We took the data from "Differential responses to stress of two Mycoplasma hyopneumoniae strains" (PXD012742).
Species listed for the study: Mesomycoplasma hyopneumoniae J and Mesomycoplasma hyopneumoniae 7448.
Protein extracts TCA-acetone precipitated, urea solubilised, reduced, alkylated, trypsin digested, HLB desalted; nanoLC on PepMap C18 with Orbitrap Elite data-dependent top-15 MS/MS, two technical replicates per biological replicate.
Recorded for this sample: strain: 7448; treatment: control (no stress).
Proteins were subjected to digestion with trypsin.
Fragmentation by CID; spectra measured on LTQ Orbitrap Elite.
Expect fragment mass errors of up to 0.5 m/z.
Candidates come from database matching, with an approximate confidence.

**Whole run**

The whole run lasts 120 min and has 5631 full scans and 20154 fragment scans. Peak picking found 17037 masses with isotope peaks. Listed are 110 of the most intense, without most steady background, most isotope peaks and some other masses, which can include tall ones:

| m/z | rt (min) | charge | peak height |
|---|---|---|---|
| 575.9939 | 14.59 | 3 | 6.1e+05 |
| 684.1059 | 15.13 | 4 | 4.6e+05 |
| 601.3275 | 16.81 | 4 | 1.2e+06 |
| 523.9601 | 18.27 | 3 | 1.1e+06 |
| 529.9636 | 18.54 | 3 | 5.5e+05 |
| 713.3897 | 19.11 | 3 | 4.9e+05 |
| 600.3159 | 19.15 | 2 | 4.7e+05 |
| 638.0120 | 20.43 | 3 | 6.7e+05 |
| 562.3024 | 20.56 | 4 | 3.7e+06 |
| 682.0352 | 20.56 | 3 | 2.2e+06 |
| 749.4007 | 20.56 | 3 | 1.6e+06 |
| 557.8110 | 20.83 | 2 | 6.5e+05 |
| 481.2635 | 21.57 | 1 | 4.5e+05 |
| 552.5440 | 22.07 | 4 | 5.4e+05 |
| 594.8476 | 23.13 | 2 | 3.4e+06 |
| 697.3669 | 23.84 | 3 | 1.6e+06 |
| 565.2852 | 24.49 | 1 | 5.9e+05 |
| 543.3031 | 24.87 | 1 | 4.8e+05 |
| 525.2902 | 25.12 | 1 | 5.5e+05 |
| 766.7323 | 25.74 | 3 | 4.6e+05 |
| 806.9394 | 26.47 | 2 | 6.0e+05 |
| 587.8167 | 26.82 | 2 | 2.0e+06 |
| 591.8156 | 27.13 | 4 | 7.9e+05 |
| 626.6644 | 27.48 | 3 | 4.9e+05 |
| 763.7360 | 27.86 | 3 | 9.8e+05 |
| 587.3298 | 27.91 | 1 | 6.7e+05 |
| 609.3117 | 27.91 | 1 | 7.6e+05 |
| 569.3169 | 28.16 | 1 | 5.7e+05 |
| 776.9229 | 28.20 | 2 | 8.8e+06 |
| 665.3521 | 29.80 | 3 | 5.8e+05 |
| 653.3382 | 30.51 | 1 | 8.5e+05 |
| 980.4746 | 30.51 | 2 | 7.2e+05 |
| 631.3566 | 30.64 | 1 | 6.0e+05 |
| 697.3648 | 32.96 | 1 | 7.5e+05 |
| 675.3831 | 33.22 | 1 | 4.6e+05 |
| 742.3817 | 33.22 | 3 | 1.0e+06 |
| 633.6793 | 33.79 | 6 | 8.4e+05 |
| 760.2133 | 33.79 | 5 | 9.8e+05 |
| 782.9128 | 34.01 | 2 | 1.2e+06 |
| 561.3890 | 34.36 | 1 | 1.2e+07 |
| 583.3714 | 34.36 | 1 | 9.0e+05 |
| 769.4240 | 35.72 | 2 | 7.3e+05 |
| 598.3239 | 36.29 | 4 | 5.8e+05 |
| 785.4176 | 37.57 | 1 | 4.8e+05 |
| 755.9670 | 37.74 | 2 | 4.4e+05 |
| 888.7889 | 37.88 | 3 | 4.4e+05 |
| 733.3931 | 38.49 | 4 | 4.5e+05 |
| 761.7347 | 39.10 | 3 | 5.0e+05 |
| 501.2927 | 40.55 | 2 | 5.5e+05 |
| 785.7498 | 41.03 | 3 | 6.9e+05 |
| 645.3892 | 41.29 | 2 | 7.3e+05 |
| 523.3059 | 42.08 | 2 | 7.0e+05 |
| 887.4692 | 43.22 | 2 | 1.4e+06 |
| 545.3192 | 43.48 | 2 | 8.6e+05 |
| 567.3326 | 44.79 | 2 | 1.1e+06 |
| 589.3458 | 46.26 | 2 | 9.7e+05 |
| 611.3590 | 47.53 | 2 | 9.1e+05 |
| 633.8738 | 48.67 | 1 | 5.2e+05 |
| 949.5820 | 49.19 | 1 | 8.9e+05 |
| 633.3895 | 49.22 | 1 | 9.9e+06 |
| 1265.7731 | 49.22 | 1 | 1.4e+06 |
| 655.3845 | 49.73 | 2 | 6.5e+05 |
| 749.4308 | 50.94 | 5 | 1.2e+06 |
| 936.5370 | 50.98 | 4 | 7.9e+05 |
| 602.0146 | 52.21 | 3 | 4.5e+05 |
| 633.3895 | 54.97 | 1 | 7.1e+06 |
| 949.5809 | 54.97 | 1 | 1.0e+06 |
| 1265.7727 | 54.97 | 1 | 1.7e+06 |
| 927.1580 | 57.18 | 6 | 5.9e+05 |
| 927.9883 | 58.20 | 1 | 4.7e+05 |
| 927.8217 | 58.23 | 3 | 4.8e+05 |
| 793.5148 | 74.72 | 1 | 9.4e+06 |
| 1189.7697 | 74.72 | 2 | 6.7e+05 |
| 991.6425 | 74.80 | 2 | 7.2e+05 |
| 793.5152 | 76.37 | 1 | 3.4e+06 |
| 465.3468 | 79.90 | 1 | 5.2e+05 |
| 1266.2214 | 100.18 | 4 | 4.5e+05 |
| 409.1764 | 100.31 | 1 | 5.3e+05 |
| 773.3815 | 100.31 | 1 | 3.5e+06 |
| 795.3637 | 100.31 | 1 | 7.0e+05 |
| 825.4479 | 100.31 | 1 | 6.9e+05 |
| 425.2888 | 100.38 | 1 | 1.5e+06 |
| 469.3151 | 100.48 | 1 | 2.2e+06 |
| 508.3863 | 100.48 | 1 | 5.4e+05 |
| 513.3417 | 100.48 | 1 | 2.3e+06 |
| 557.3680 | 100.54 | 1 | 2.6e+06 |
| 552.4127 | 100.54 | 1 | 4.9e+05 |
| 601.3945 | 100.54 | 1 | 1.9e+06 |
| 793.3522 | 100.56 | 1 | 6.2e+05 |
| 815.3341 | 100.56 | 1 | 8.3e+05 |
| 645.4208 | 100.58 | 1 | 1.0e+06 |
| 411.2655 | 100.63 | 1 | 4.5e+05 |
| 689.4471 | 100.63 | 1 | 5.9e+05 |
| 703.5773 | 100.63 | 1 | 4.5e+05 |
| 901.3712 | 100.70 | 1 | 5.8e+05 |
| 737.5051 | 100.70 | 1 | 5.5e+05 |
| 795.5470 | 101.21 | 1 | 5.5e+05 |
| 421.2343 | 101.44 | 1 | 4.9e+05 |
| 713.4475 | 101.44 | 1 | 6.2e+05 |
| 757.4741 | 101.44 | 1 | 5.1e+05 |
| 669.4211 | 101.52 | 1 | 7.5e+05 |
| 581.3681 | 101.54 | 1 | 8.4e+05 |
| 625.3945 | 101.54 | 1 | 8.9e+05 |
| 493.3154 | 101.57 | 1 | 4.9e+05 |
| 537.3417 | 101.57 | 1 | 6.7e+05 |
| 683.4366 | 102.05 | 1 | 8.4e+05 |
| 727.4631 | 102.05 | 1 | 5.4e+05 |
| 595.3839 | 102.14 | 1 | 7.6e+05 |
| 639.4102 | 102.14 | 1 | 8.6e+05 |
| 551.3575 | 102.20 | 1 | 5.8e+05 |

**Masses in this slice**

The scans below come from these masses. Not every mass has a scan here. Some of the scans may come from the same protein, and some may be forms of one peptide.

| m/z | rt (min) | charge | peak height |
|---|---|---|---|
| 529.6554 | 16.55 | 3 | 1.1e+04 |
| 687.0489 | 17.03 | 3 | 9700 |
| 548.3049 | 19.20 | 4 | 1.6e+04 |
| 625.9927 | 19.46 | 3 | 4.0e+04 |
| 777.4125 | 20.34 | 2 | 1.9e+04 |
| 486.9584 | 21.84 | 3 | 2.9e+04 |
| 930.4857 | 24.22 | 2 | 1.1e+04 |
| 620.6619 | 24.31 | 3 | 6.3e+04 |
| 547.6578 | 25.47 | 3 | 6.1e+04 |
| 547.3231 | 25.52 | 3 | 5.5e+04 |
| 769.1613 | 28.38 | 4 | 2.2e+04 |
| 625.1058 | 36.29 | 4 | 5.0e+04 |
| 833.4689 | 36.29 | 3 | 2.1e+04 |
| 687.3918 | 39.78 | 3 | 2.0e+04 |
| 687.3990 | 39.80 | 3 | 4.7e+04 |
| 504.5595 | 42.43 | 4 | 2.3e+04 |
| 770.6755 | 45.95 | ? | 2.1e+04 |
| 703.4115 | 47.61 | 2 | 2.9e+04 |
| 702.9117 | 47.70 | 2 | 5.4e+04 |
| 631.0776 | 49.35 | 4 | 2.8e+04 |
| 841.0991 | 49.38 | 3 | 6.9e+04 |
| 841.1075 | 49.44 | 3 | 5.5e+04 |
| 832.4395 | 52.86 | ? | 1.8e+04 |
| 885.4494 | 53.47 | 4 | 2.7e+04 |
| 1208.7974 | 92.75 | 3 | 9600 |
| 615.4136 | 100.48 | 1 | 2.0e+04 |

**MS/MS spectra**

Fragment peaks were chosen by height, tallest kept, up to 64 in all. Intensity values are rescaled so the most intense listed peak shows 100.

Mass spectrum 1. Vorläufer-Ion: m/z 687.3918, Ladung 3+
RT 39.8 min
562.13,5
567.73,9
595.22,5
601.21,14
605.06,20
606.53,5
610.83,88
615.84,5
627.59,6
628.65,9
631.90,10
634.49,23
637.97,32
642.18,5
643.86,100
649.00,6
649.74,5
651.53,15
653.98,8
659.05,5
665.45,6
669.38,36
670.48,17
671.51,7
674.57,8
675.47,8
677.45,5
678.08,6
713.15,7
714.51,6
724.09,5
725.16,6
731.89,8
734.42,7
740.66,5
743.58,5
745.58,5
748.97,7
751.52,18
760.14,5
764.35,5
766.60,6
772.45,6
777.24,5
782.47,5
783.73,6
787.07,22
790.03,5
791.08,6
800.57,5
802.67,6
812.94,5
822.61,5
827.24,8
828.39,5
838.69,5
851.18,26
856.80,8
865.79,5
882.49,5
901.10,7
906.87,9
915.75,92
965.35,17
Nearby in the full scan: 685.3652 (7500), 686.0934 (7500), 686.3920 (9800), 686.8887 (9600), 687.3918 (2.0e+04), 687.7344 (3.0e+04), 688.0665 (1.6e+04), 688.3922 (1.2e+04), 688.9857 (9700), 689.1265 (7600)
Peptide call: EIREKGYLKIASLAQEVL
ID confidence: high
From: Large ribosomal subunit protein uL14 (rplN, Q4A8I1)
Annotation:
b_15³⁺	567.73
b_16³⁺	610.83
b_17³⁺	643.86
b_11²⁺	651.53
b_13²⁺	751.52
b_14²⁺	787.07
b_15²⁺	851.18
b_16²⁺	915.75
b_17²⁺	965.35

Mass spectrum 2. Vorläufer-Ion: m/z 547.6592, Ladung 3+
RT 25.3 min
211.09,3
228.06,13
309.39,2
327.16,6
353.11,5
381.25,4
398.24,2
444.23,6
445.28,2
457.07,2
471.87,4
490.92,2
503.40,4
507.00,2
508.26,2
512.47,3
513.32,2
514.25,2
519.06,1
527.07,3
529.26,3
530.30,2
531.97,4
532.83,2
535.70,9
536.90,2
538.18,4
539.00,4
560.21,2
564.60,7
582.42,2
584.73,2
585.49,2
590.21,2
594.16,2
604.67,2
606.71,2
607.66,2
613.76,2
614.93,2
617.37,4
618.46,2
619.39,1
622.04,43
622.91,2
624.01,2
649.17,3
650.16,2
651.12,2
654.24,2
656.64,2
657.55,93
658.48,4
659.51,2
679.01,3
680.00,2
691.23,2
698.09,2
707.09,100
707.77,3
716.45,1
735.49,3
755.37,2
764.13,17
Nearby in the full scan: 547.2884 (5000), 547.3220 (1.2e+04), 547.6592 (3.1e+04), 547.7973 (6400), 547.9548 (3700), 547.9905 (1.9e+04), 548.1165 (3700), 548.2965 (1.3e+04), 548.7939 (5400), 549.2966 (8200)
Peptide call: LNVADNTGAKIVGVIR isolated at M+1
ID confidence: high
From: Large ribosomal subunit protein uL14 (rplN, Q4A8I1)
Annotation:
b_2-NH3	211.09
b_2	228.06
b_3	327.16
y_4	444.23
y_4 M+1	445.28
y_12²⁺	622.04
y_13²⁺	657.55
y_14²⁺	707.09
y_15²⁺	764.13

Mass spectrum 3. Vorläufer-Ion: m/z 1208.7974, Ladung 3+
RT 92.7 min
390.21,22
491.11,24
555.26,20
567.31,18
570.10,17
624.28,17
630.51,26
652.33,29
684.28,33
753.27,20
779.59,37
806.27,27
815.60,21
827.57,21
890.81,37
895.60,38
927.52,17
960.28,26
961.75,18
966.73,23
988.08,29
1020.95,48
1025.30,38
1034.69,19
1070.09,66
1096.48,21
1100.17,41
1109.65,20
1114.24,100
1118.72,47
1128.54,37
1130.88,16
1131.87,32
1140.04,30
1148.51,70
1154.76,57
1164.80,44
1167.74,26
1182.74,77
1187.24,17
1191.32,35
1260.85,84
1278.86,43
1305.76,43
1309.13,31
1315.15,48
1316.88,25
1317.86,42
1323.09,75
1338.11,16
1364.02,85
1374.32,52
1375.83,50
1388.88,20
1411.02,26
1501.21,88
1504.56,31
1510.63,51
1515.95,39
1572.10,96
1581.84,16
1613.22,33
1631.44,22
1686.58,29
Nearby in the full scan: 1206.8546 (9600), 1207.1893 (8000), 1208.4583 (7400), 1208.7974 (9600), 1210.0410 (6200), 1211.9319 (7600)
Peptide call: not identified

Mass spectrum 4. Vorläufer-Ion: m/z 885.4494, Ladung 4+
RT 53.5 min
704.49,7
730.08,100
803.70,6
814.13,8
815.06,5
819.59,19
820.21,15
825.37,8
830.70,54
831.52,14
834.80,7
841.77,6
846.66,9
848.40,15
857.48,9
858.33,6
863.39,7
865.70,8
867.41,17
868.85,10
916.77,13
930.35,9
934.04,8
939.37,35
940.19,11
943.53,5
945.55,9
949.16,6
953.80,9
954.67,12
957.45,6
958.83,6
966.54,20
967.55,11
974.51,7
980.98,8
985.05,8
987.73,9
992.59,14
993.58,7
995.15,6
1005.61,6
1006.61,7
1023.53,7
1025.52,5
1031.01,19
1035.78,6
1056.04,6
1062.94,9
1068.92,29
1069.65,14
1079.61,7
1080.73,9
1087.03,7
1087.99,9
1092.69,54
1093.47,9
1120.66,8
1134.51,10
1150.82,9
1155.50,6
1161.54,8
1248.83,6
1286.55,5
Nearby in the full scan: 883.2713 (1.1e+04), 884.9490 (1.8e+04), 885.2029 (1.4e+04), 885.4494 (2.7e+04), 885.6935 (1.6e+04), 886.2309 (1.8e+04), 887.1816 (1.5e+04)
Peptide call: FNANDDLPKSLFEQ(deam)KEPHFQAIFDSILSER isolated at M+2
ID confidence: very low
Alternative assignments: FNANDDLPKSLFEQKEPHFQAIFDSILSER isolated at M+3 [very low]; FNANDDLPKSLFEQKEPHFQ(deam)AIFDSILSER isolated at M+2 [very low]; FN(deam)ANDDLPKSLFEQKEPHFQAIFDSILSER isolated at M+2 [very low]
The 1 Da shift has two readings: isotope or deamidation.
From: Large ribosomal subunit protein uL4 (rplD, Q4A8H2)
Annotation for the first candidate:
y_6	704.49
y_7	819.59
y_14²⁺	830.70
y_23³⁺	916.77
b_16²⁺	939.37
b_24³⁺	945.55
y_8	966.54
y_8 M+1	967.55
y_28³⁺	1092.69
y_10	1150.82

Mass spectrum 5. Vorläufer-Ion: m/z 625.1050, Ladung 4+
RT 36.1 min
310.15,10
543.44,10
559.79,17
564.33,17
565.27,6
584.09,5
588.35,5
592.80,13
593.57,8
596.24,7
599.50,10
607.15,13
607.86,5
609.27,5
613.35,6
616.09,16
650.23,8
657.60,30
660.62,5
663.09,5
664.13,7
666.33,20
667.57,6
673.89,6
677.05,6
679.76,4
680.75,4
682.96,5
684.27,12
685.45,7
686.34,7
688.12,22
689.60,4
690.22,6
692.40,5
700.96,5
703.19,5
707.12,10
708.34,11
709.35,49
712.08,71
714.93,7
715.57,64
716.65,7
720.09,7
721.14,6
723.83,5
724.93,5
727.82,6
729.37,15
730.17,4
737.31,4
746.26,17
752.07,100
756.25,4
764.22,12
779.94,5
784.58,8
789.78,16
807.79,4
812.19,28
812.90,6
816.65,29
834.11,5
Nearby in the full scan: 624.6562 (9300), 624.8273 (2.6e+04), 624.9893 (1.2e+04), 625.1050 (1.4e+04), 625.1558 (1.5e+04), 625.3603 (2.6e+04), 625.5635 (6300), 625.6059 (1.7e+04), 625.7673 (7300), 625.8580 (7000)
Peptide call: MLQELSRLNVADNTGAKIVGVIR
ID confidence: high
From: Large ribosomal subunit protein uL14 (rplN, Q4A8I1)
Annotation:
y_5	543.44
y_11²⁺	564.33
b_10²⁺	592.80
y_17³⁺	599.50
y_13²⁺	657.60
y_19³⁺	666.33
b_6-H2O	684.27
y_14²⁺	707.12
y_20³⁺	709.35
y_21³⁺	752.07
y_15²⁺	764.22
y_7	784.58
y_22³⁺	789.78

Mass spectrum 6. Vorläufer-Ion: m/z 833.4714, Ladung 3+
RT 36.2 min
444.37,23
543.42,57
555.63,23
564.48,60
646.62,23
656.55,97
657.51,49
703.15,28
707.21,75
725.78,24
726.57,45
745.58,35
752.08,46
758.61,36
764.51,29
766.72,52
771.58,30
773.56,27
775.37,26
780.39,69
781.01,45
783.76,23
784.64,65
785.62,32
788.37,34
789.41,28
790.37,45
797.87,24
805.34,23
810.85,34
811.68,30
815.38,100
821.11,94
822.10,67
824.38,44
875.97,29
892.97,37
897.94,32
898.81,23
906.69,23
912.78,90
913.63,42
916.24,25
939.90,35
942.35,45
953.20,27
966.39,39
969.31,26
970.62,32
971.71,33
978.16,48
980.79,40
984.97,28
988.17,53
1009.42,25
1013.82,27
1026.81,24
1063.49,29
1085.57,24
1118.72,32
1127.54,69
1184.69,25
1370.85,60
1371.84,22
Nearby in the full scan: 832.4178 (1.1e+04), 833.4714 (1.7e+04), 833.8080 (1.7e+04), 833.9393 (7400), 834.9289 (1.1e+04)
Peptide call: MLQELSRLNVADN(deam)TGAKIVGVIR
ID confidence: low
Alternative assignments: MLQELSRLNVADNTGAKIVGVIR isolated at M+1 [very low]; MLQELSRLN(deam)VADNTGAKIVGVIR [very low]
The 1 Da shift has two readings: isotope or deamidation.
From: Large ribosomal subunit protein uL14 (rplN, Q4A8I1)
Annotation for the first candidate:
y_4	444.37
y_5	543.42
y_6	656.55
y_6 M+1	657.51
y_15²⁺	764.51
y_7	784.64
y_7 M+1	785.62
y_16²⁺	821.11
y_9	912.78
y_9 M+1	913.63
b_8	971.71
y_10	1013.82
y_20²⁺	1063.49
b_9	1085.57
y_21²⁺	1127.54
b_10	1184.69
b_12	1370.85
b_12 M+1	1371.84

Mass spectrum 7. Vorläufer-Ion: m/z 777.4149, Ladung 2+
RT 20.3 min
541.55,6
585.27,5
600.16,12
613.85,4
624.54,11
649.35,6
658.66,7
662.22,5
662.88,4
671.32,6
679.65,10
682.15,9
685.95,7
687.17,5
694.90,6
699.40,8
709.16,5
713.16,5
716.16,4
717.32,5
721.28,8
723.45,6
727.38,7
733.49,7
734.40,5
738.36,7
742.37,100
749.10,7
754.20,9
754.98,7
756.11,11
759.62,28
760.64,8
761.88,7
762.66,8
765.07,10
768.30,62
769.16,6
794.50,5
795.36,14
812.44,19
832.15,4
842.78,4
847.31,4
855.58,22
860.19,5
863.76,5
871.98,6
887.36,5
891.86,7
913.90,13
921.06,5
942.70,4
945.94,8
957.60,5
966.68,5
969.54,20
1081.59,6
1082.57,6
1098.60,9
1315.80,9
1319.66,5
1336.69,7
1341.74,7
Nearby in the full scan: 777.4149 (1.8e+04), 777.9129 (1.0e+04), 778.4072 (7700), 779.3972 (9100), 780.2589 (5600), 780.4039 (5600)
Peptide call: LVDQENLPENAIAK
ID confidence: high
From: Lipoprotein (MHP7448_0366, Q4A802)
Annotation:
b_5	585.27
y_11²⁺	613.85
b_6	699.40
y_7	742.37
precursor-H2O²⁺	768.30
b_7-H2O	794.50
b_7-NH3	795.36
b_7	812.44
y_8	855.58
y_9	969.54
y_10-NH3	1081.59
y_10	1098.60
b_12-NH3	1319.66
b_12	1336.69
y_12	1341.74

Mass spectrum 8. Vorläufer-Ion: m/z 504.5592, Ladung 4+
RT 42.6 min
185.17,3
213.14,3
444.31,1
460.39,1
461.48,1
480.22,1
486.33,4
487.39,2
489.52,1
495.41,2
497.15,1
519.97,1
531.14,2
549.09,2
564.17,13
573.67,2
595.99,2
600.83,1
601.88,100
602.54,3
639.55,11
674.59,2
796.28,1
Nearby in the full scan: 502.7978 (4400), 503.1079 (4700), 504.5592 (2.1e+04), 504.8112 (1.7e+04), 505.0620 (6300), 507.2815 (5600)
Peptide call: VLLVDKPVLSYILESAKK
ID confidence: fairly high
From: Lipoprotein (MHP7448_0366, Q4A802)
Annotation:
a_2	185.17
b_2	213.14
y_14³⁺	531.14
y_15³⁺	564.17
y_16³⁺	601.88
y_17³⁺	639.55

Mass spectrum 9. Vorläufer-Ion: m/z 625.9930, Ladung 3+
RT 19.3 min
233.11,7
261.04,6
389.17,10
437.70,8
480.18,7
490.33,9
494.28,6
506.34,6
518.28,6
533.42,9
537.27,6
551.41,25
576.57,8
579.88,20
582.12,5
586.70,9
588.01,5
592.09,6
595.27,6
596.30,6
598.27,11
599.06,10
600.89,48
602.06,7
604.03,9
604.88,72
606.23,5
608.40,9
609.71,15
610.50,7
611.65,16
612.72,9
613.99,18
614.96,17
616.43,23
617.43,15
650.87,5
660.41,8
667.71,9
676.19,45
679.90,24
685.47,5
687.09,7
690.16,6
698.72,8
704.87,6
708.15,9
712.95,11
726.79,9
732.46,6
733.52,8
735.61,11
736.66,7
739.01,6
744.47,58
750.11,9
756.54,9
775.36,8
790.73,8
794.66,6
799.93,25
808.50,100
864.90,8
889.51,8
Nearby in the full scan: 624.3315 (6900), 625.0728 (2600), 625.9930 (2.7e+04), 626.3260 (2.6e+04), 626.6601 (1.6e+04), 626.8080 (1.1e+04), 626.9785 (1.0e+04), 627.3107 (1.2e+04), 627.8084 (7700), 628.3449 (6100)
Peptide call: M(ox)LQELSRLNVADNTGAK
ID confidence: high
From: Large ribosomal subunit protein uL14 (rplN, Q4A8I1)
Annotation:
a_2	233.11
b_2	261.04
b_3	389.17
b_7²⁺	437.70
y_5	490.33
b_8²⁺	494.28
b_4	518.28
b_9²⁺	551.41
y_11²⁺	579.88
b_10²⁺	600.89
y_6	604.88
y_7	676.19
y_13²⁺	679.90
y_14²⁺	744.47
y_8	775.36
y_15²⁺	808.50
y_16²⁺	864.90
y_9	889.51

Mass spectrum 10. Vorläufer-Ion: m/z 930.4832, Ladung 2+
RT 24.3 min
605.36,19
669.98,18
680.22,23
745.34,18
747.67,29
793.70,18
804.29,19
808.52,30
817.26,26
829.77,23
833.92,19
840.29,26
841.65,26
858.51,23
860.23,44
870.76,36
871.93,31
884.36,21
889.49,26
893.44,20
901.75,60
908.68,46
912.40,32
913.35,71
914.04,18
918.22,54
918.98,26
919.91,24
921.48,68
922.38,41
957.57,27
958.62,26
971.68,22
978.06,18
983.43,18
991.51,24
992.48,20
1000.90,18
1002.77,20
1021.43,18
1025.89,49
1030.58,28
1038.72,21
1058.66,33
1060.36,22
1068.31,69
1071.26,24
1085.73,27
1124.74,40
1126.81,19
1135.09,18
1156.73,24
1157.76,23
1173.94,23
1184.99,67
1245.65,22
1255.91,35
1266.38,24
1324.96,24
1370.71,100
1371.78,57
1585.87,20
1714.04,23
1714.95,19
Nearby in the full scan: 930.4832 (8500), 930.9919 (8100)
Relative to scan 9, the neutral mass is about 16.01 Da lighter. Shared peaks include that scan's y_6, y_9, y_13²⁺ and y_15²⁺.
Peptide call: MLQELSRLNVADNTGAK
ID confidence: high
From: Large ribosomal subunit protein uL14 (rplN, Q4A8I1)
Annotation:
y_6	605.36
y_13²⁺	680.22
b_14²⁺	793.70
y_15²⁺	808.52
b_7-NH3	841.65
b_7	858.51
y_9	889.49
precursor-H2O²⁺	921.48
b_8	971.68
y_10	1002.77
b_9	1085.73
b_10	1184.99
y_12	1245.65
b_11	1255.91
b_12	1370.71
b_12 M+1	1371.78
b_14	1585.87
b_16	1714.04
b_16 M+1	1714.95

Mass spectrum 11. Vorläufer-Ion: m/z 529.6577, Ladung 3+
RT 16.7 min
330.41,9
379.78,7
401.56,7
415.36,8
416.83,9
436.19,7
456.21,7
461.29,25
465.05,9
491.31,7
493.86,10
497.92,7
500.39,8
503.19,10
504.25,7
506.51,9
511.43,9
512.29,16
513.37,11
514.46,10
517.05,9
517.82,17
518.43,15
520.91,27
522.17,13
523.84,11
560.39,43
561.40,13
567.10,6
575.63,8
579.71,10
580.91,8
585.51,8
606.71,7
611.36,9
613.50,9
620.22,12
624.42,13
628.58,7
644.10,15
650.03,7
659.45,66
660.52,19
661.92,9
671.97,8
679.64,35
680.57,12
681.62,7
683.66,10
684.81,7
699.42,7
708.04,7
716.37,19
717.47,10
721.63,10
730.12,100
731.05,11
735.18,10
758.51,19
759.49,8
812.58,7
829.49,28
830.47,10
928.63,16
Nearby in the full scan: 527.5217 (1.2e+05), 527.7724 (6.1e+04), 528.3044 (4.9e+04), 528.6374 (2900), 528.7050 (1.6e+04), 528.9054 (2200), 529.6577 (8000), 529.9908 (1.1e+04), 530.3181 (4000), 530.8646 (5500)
Peptide call: KTSNIGDIVVVSVKK
ID confidence: high
From: Large ribosomal subunit protein uL14 (rplN, Q4A8I1)
Annotation:
y_6²⁺	330.41
y_7²⁺	379.78
b_8²⁺	415.36
y_4	461.29
b_9²⁺	465.05
y_9²⁺	493.86
precursor-H2O³⁺	523.84
y_5	560.39
y_5 M+1	561.40
y_6	659.45
y_6 M+1	660.52
y_13²⁺	679.64
b_7	716.37
b_7 M+1	717.47
y_14²⁺	730.12
y_7	758.51
y_7 M+1	759.49
b_8	829.49
b_8 M+1	830.47

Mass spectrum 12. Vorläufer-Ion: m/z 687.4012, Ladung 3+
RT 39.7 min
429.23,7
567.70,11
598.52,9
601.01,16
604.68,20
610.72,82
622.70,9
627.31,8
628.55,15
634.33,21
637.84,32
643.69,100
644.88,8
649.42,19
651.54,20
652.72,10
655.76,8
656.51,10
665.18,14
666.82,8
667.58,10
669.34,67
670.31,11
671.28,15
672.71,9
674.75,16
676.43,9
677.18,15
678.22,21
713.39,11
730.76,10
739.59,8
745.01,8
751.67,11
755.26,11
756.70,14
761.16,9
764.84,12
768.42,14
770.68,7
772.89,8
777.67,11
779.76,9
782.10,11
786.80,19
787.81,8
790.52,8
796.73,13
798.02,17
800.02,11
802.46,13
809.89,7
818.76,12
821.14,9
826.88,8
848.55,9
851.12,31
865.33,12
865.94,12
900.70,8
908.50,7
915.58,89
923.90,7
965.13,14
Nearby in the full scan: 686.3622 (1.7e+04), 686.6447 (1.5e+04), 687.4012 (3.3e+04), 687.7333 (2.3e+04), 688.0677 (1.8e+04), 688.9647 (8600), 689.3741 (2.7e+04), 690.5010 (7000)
Same precursor as scan 1 and at about the same time. The peaks in common include scan 1's b_11²⁺, b_13²⁺, b_15²⁺, b_16²⁺, b_16³⁺, b_17²⁺ and b_17³⁺.
Peptide call: EIREKGYLKIASLAQEVL
ID confidence: high
From: Large ribosomal subunit protein uL14 (rplN, Q4A8I1)
Annotation:
b_16³⁺	610.72
b_17³⁺	643.69
b_11²⁺	651.54
b_5	656.51
y_12²⁺	674.75
b_6	713.39
b_13²⁺	751.67
b_15²⁺	851.12
y_16-H2O²⁺	900.70
b_16²⁺	915.58
b_17²⁺	965.13

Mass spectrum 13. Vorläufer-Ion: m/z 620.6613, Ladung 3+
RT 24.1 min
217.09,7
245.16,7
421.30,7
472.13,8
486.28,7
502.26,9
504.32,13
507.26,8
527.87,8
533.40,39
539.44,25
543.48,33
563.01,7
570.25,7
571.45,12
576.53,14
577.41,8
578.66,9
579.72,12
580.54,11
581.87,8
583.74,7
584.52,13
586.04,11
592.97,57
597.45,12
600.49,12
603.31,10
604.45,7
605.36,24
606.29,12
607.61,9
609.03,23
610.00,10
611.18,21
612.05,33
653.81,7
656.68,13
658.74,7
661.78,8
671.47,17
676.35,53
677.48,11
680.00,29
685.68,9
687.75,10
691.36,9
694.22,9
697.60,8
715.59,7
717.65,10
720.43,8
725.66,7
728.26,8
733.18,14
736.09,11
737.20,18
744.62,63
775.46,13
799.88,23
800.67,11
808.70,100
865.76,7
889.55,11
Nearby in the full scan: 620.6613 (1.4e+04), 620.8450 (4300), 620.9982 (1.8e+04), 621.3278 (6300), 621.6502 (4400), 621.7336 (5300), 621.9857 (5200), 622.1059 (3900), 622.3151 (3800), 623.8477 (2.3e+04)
The same neutral mass as scan 10, at another charge and at about the same time. Recurring here: scan 10's y_6, y_9, y_13²⁺ and y_15²⁺.
Peptide call: MLQELSRLNVADNTGAK
ID confidence: high
From: Large ribosomal subunit protein uL14 (rplN, Q4A8I1)
Annotation:
a_2	217.09
b_2	245.16
b_8²⁺	486.28
b_4	502.26
b_9²⁺	543.48
y_11²⁺	579.72
b_10²⁺	592.97
b_5-H2O	597.45
y_6	605.36
y_6 M+1	606.29
y_7	676.35
y_7 M+1	677.48
y_13²⁺	680.00
y_14²⁺	744.62
y_8	775.46
y_15²⁺	808.70
y_9	889.55

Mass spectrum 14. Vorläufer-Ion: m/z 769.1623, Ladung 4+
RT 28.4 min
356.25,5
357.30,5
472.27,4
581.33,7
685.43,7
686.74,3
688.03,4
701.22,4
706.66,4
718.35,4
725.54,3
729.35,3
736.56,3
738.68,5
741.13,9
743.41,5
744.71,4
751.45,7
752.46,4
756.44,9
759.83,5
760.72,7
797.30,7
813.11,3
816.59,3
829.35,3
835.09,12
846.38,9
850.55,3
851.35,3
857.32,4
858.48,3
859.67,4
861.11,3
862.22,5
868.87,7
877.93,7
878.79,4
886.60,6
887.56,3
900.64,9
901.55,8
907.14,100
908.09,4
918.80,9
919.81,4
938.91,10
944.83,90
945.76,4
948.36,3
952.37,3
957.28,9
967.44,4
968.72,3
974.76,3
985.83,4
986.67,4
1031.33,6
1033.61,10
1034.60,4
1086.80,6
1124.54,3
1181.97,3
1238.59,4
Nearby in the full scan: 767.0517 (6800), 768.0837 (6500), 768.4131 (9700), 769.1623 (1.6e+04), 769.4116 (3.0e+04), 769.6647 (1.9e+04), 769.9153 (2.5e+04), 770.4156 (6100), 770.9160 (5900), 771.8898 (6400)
Peptide call: NKISEISIQSQKTENLVKFNANDDLPK
ID confidence: high
From: Large ribosomal subunit protein uL4 (rplD, Q4A8H2)
Annotation:
b_3	356.25
y_3	357.30
y_4	472.27
b_6	685.43
y_22³⁺	835.09
y_15²⁺	859.67
y_8	886.60
y_8 M+1	887.56
y_24³⁺	907.14
y_25³⁺	944.83
b_17²⁺	957.28
y_18²⁺	1031.33
y_9	1033.61
y_9 M+1	1034.60

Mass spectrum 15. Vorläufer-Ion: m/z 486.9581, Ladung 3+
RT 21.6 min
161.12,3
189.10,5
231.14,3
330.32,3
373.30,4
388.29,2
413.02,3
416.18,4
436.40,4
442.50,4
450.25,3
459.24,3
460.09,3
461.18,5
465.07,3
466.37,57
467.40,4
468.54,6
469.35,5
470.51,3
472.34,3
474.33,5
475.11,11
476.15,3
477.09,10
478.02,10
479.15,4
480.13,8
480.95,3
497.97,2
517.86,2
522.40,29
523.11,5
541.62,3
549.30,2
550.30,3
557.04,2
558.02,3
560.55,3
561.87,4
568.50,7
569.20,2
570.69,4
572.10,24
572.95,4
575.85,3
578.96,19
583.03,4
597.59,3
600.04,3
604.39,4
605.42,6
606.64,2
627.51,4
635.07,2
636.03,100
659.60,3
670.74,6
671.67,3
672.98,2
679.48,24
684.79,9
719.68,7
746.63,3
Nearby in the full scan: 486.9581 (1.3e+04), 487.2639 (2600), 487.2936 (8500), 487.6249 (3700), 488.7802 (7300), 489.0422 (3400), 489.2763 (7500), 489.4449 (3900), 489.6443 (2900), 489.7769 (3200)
Peptide call: TSNIGDIVVVSVKK
ID confidence: high
From: Large ribosomal subunit protein uL14 (rplN, Q4A8I1)
Annotation:
a_2	161.12
b_2	189.10
b_4	416.18
y_10²⁺	522.40
y_11²⁺	578.96
y_12²⁺	636.03
y_13²⁺	679.48

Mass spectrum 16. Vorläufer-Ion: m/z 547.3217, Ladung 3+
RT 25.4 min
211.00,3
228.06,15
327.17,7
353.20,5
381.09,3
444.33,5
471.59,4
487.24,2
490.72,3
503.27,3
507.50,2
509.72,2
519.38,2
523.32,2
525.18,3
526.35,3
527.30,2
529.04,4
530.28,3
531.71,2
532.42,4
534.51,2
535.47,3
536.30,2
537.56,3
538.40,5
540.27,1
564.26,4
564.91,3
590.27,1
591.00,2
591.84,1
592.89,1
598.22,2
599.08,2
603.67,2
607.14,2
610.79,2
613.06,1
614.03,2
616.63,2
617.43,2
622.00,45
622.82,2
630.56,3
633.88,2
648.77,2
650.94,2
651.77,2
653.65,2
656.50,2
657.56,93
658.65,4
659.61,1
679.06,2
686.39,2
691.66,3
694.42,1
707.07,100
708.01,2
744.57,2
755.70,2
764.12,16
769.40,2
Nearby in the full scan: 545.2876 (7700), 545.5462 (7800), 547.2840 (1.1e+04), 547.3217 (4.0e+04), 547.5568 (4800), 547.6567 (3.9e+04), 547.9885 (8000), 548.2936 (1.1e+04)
Against scan 5, this peptide measures about 857.45 Da lighter. Shared peaks include scan 5's y_13²⁺, y_14²⁺ and y_15²⁺.
Peptide call: LNVADNTGAKIVGVIR
ID confidence: high
From: Large ribosomal subunit protein uL14 (rplN, Q4A8I1)
Annotation:
b_2	228.06
b_3	327.17
y_4	444.33
y_10²⁺	507.50
y_12²⁺	622.00
y_6	656.50
y_13²⁺	657.56
y_14²⁺	707.07
y_15²⁺	764.12

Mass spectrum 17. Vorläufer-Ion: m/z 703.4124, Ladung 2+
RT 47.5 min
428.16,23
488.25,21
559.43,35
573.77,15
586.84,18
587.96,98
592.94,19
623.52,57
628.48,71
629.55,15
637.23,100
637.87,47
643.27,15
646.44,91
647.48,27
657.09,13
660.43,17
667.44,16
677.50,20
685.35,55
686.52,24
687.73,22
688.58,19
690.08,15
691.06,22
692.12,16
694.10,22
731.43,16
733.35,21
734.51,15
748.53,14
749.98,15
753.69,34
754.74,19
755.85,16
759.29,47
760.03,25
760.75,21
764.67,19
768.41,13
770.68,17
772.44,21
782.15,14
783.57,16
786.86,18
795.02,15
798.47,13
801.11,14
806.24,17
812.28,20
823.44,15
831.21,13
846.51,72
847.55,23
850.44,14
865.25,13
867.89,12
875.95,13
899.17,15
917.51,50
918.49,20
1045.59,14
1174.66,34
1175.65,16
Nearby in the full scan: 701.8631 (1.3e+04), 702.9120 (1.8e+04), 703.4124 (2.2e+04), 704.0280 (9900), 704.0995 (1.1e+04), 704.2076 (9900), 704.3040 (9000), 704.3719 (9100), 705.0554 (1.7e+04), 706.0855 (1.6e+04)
Peptide call: GYLKIASLAQEVL isolated at M+1
ID confidence: high
From: Large ribosomal subunit protein uL14 (rplN, Q4A8I1)
Annotation:
y_4	488.25
y_5	559.43
b_11²⁺	587.96
y_11²⁺	592.94
b_6	646.44
b_6 M+1	647.48
precursor-H2O²⁺	694.10
b_7	733.35
y_7	759.29
b_8	846.51
b_8 M+1	847.55
b_9	917.51
b_9 M+1	918.49
b_10	1045.59
b_11	1174.66
b_11 M+1	1175.65

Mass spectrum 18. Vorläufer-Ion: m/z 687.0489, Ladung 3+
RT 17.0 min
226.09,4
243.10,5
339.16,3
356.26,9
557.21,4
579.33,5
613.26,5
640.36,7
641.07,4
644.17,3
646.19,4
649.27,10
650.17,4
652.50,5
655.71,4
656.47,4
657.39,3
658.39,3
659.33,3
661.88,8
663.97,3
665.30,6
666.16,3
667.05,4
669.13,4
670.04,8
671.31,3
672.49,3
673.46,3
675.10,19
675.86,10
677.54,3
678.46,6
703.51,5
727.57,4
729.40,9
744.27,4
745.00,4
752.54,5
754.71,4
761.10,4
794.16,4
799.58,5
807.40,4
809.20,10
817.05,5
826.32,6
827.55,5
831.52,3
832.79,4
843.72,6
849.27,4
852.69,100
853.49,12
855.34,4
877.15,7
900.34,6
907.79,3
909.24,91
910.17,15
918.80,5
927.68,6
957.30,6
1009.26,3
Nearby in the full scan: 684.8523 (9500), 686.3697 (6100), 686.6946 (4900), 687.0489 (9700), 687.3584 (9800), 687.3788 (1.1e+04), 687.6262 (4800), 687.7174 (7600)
Peptide call: NKISEISIQSQKTENLVK
ID confidence: high
From: Large ribosomal subunit protein uL4 (rplD, Q4A8H2)
Annotation:
b_2	243.10
b_3	356.26
y_17³⁺	649.27
y_6	703.51
b_13²⁺	729.40
y_14²⁺	809.20
y_7	831.52
y_15²⁺	852.69
y_16²⁺	909.24

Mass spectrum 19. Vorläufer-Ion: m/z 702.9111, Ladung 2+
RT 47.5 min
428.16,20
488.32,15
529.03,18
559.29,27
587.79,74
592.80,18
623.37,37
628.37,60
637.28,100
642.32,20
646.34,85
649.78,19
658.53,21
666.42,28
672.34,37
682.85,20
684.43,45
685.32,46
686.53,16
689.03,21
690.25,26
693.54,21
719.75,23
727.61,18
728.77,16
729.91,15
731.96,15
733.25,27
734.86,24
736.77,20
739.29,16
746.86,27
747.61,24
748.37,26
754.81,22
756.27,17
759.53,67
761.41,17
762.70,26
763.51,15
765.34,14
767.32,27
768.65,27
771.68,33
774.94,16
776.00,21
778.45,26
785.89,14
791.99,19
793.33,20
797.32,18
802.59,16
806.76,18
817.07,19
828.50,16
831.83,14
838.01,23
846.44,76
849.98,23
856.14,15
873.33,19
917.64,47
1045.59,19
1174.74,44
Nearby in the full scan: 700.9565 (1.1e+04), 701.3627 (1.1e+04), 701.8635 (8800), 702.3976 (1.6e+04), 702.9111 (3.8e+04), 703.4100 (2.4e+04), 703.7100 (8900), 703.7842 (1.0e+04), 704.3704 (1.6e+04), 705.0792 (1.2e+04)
Peptide call: GYLKIASLAQEVL
ID confidence: high
From: Large ribosomal subunit protein uL14 (rplN, Q4A8I1)
Annotation:
y_4	488.32
y_5	559.29
b_11²⁺	587.79
y_11²⁺	592.80
b_12²⁺	637.28
b_6	646.34
y_6	672.34
b_7	733.25
y_7	759.53
b_8-H2O	828.50
b_8	846.44
b_9	917.64
b_10	1045.59
b_11	1174.74

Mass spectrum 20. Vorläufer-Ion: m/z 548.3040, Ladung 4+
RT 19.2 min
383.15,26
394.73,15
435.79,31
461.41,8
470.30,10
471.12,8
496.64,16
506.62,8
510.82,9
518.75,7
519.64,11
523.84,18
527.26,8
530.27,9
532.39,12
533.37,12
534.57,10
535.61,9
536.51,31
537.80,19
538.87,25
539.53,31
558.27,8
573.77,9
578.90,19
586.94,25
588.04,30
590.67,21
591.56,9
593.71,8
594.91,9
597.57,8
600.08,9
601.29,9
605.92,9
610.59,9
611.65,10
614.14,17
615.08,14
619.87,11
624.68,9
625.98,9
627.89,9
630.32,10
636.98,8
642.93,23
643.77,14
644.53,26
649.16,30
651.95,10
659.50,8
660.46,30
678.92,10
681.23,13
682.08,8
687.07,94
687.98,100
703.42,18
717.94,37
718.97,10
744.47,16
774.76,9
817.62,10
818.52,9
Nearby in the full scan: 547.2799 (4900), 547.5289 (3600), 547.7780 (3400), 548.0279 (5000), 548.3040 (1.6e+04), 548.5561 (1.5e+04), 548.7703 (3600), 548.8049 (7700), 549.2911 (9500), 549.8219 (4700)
Peptide call: MNKISEISIQSQKTENLVK
ID confidence: high
From: Large ribosomal subunit protein uL4 (rplD, Q4A8H2)
Annotation:
y_9²⁺	523.84
y_10²⁺	588.04
y_11²⁺	644.53
y_17³⁺ or b_17³⁺	649.16
y_18³⁺	687.07
y_12²⁺	687.98
y_6 or b_6	703.42
y_13²⁺ or b_13²⁺	744.47

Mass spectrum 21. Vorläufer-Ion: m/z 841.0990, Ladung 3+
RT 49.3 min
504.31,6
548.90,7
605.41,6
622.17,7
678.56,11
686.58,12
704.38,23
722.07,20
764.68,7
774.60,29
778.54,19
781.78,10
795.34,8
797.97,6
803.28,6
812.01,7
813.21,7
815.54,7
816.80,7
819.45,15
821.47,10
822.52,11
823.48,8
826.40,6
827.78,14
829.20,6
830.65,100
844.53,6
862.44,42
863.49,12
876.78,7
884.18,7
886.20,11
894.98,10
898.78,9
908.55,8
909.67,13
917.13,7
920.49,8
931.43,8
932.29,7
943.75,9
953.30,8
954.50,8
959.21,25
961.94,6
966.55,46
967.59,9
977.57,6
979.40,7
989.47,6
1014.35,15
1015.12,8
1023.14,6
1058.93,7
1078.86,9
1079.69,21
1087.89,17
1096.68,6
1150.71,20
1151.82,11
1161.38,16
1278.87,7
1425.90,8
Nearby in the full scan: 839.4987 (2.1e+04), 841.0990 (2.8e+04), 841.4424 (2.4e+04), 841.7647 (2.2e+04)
Peptide call: SLFEQKEPHFQAIFDSILSER
ID confidence: high
From: Large ribosomal subunit protein uL4 (rplD, Q4A8H2)
Annotation:
y_4	504.31
b_9²⁺	548.90
b_5	605.41
b_11²⁺	686.58
y_6	704.38
b_12²⁺	722.07
y_19³⁺	774.60
b_13²⁺	778.54
y_13²⁺	781.78
y_7	819.45
y_14-H2O²⁺	821.47
y_14²⁺	830.65
b_7-H2O	844.53
b_7	862.44
b_7 M+1	863.49
y_15-H2O²⁺	886.20
y_15²⁺	894.98
b_15²⁺	909.67
y_16²⁺	959.21
y_8	966.55
y_8 M+1	967.59
y_17²⁺	1023.14
y_9	1079.69
y_18²⁺	1087.89
b_9	1096.68
y_10	1150.71
y_10 M+1	1151.82
y_19²⁺	1161.38
y_12	1425.90

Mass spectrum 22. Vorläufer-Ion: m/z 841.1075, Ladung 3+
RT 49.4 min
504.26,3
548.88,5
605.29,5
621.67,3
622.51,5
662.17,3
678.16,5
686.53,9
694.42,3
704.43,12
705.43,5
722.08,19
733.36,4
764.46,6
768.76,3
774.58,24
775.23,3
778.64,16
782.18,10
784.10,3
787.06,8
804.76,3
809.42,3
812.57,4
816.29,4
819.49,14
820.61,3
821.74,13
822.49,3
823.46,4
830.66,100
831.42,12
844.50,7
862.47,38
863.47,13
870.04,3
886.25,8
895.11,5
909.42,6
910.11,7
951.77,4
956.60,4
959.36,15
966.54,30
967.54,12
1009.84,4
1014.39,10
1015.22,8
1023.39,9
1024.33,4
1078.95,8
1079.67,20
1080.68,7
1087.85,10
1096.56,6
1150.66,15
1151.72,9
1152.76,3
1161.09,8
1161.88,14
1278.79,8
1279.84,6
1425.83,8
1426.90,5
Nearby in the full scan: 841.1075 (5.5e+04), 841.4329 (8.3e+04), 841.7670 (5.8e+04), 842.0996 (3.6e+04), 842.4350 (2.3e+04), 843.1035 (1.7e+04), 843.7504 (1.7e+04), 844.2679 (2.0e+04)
The same precursor as scan 21 and at about the same time. Shared peaks include scan 21's y_12, y_13²⁺, y_14²⁺, y_15²⁺, y_17²⁺, y_18²⁺, y_19²⁺ and y_19³⁺.
Peptide call: SLFEQKEPHFQAIFDSILSER
ID confidence: high
From: Large ribosomal subunit protein uL4 (rplD, Q4A8H2)
Annotation:
y_4	504.26
b_9²⁺	548.88
b_5	605.29
b_10²⁺	622.51
b_11²⁺	686.53
y_6	704.43
b_12²⁺	722.08
b_6	733.36
y_19³⁺	774.58
b_13²⁺	778.64
y_13²⁺	782.18
y_7	819.49
y_7 M+1	820.61
y_14²⁺	830.66
b_7-H2O	844.50
b_7	862.47
b_7 M+1	863.47
y_15²⁺	895.11
b_15²⁺	909.42
y_8	966.54
y_8 M+1	967.54
y_17²⁺	1023.39
y_9	1079.67
y_9 M+1	1080.68
y_18²⁺	1087.85
b_9	1096.56
y_10	1150.66
y_10 M+1	1151.72
y_19²⁺	1161.09
y_11	1278.79
y_11 M+1	1279.84
y_12	1425.83
y_12 M+1	1426.90

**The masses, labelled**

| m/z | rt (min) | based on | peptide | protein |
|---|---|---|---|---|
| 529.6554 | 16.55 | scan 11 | KTSNIGDIVVVSVKK | rplN |
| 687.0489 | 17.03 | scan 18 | NKISEISIQSQKTENLVK | rplD |
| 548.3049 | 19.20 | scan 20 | MNKISEISIQSQKTENLVK | rplD |
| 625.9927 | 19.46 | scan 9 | M(ox)LQELSRLNVADNTGAK | rplN |
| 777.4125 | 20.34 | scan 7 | LVDQENLPENAIAK | Lipoprotein (Q4A802) |
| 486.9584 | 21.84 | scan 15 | TSNIGDIVVVSVKK | rplN |
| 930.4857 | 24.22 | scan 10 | MLQELSRLNVADNTGAK | rplN |
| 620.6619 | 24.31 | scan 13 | MLQELSRLNVADNTGAK | rplN |
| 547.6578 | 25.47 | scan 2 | LNVADNTGAKIVGVIR isolated at M+1 | rplN |
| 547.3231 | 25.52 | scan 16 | LNVADNTGAKIVGVIR | rplN |
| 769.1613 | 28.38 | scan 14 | NKISEISIQSQKTENLVKFNANDDLPK | rplD |
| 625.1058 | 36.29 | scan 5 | MLQELSRLNVADNTGAKIVGVIR | rplN |
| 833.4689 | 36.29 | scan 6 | MLQELSRLNVADN(deam)TGAKIVGVIR (uncertain) | rplN |
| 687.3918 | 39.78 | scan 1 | EIREKGYLKIASLAQEVL | rplN |
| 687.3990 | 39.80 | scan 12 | EIREKGYLKIASLAQEVL | rplN |
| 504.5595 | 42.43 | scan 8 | VLLVDKPVLSYILESAKK | Lipoprotein (Q4A802) |
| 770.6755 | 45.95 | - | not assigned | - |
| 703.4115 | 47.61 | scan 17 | GYLKIASLAQEVL isolated at M+1 | rplN |
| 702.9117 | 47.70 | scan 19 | GYLKIASLAQEVL | rplN |
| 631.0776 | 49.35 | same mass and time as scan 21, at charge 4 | SLFEQKEPHFQAIFDSILSER | rplD |
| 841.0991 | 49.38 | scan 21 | SLFEQKEPHFQAIFDSILSER | rplD |
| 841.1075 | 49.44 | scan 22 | SLFEQKEPHFQAIFDSILSER | rplD |
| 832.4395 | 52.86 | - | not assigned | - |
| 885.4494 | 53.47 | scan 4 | FNANDDLPKSLFEQ(deam)KEPHFQAIFDSILSER isolated at M+2 (uncertain) | rplD |
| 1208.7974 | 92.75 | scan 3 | not assigned | - |
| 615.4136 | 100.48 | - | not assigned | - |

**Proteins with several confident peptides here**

- Scans 1, 2, 5, 6, 9, 10, 11, 12, 13, 15, 16, 17 and 19: 7 peptides of Large ribosomal subunit protein uL14 (rplN, Q4A8I1). These scans cover residues 1-23, 31-45 and 105-122 of its 122 residues.
- Scans 4, 14, 18, 20, 21 and 22: 5 peptides of Large ribosomal subunit protein uL4 (rplD, Q4A8H2). These scans cover residues 1-49 of its 214 residues.
- Scans 7 and 8: 2 peptides of Lipoprotein (MHP7448_0366, Q4A802). These scans cover residues 194-211 and 427-440 of its 737 residues.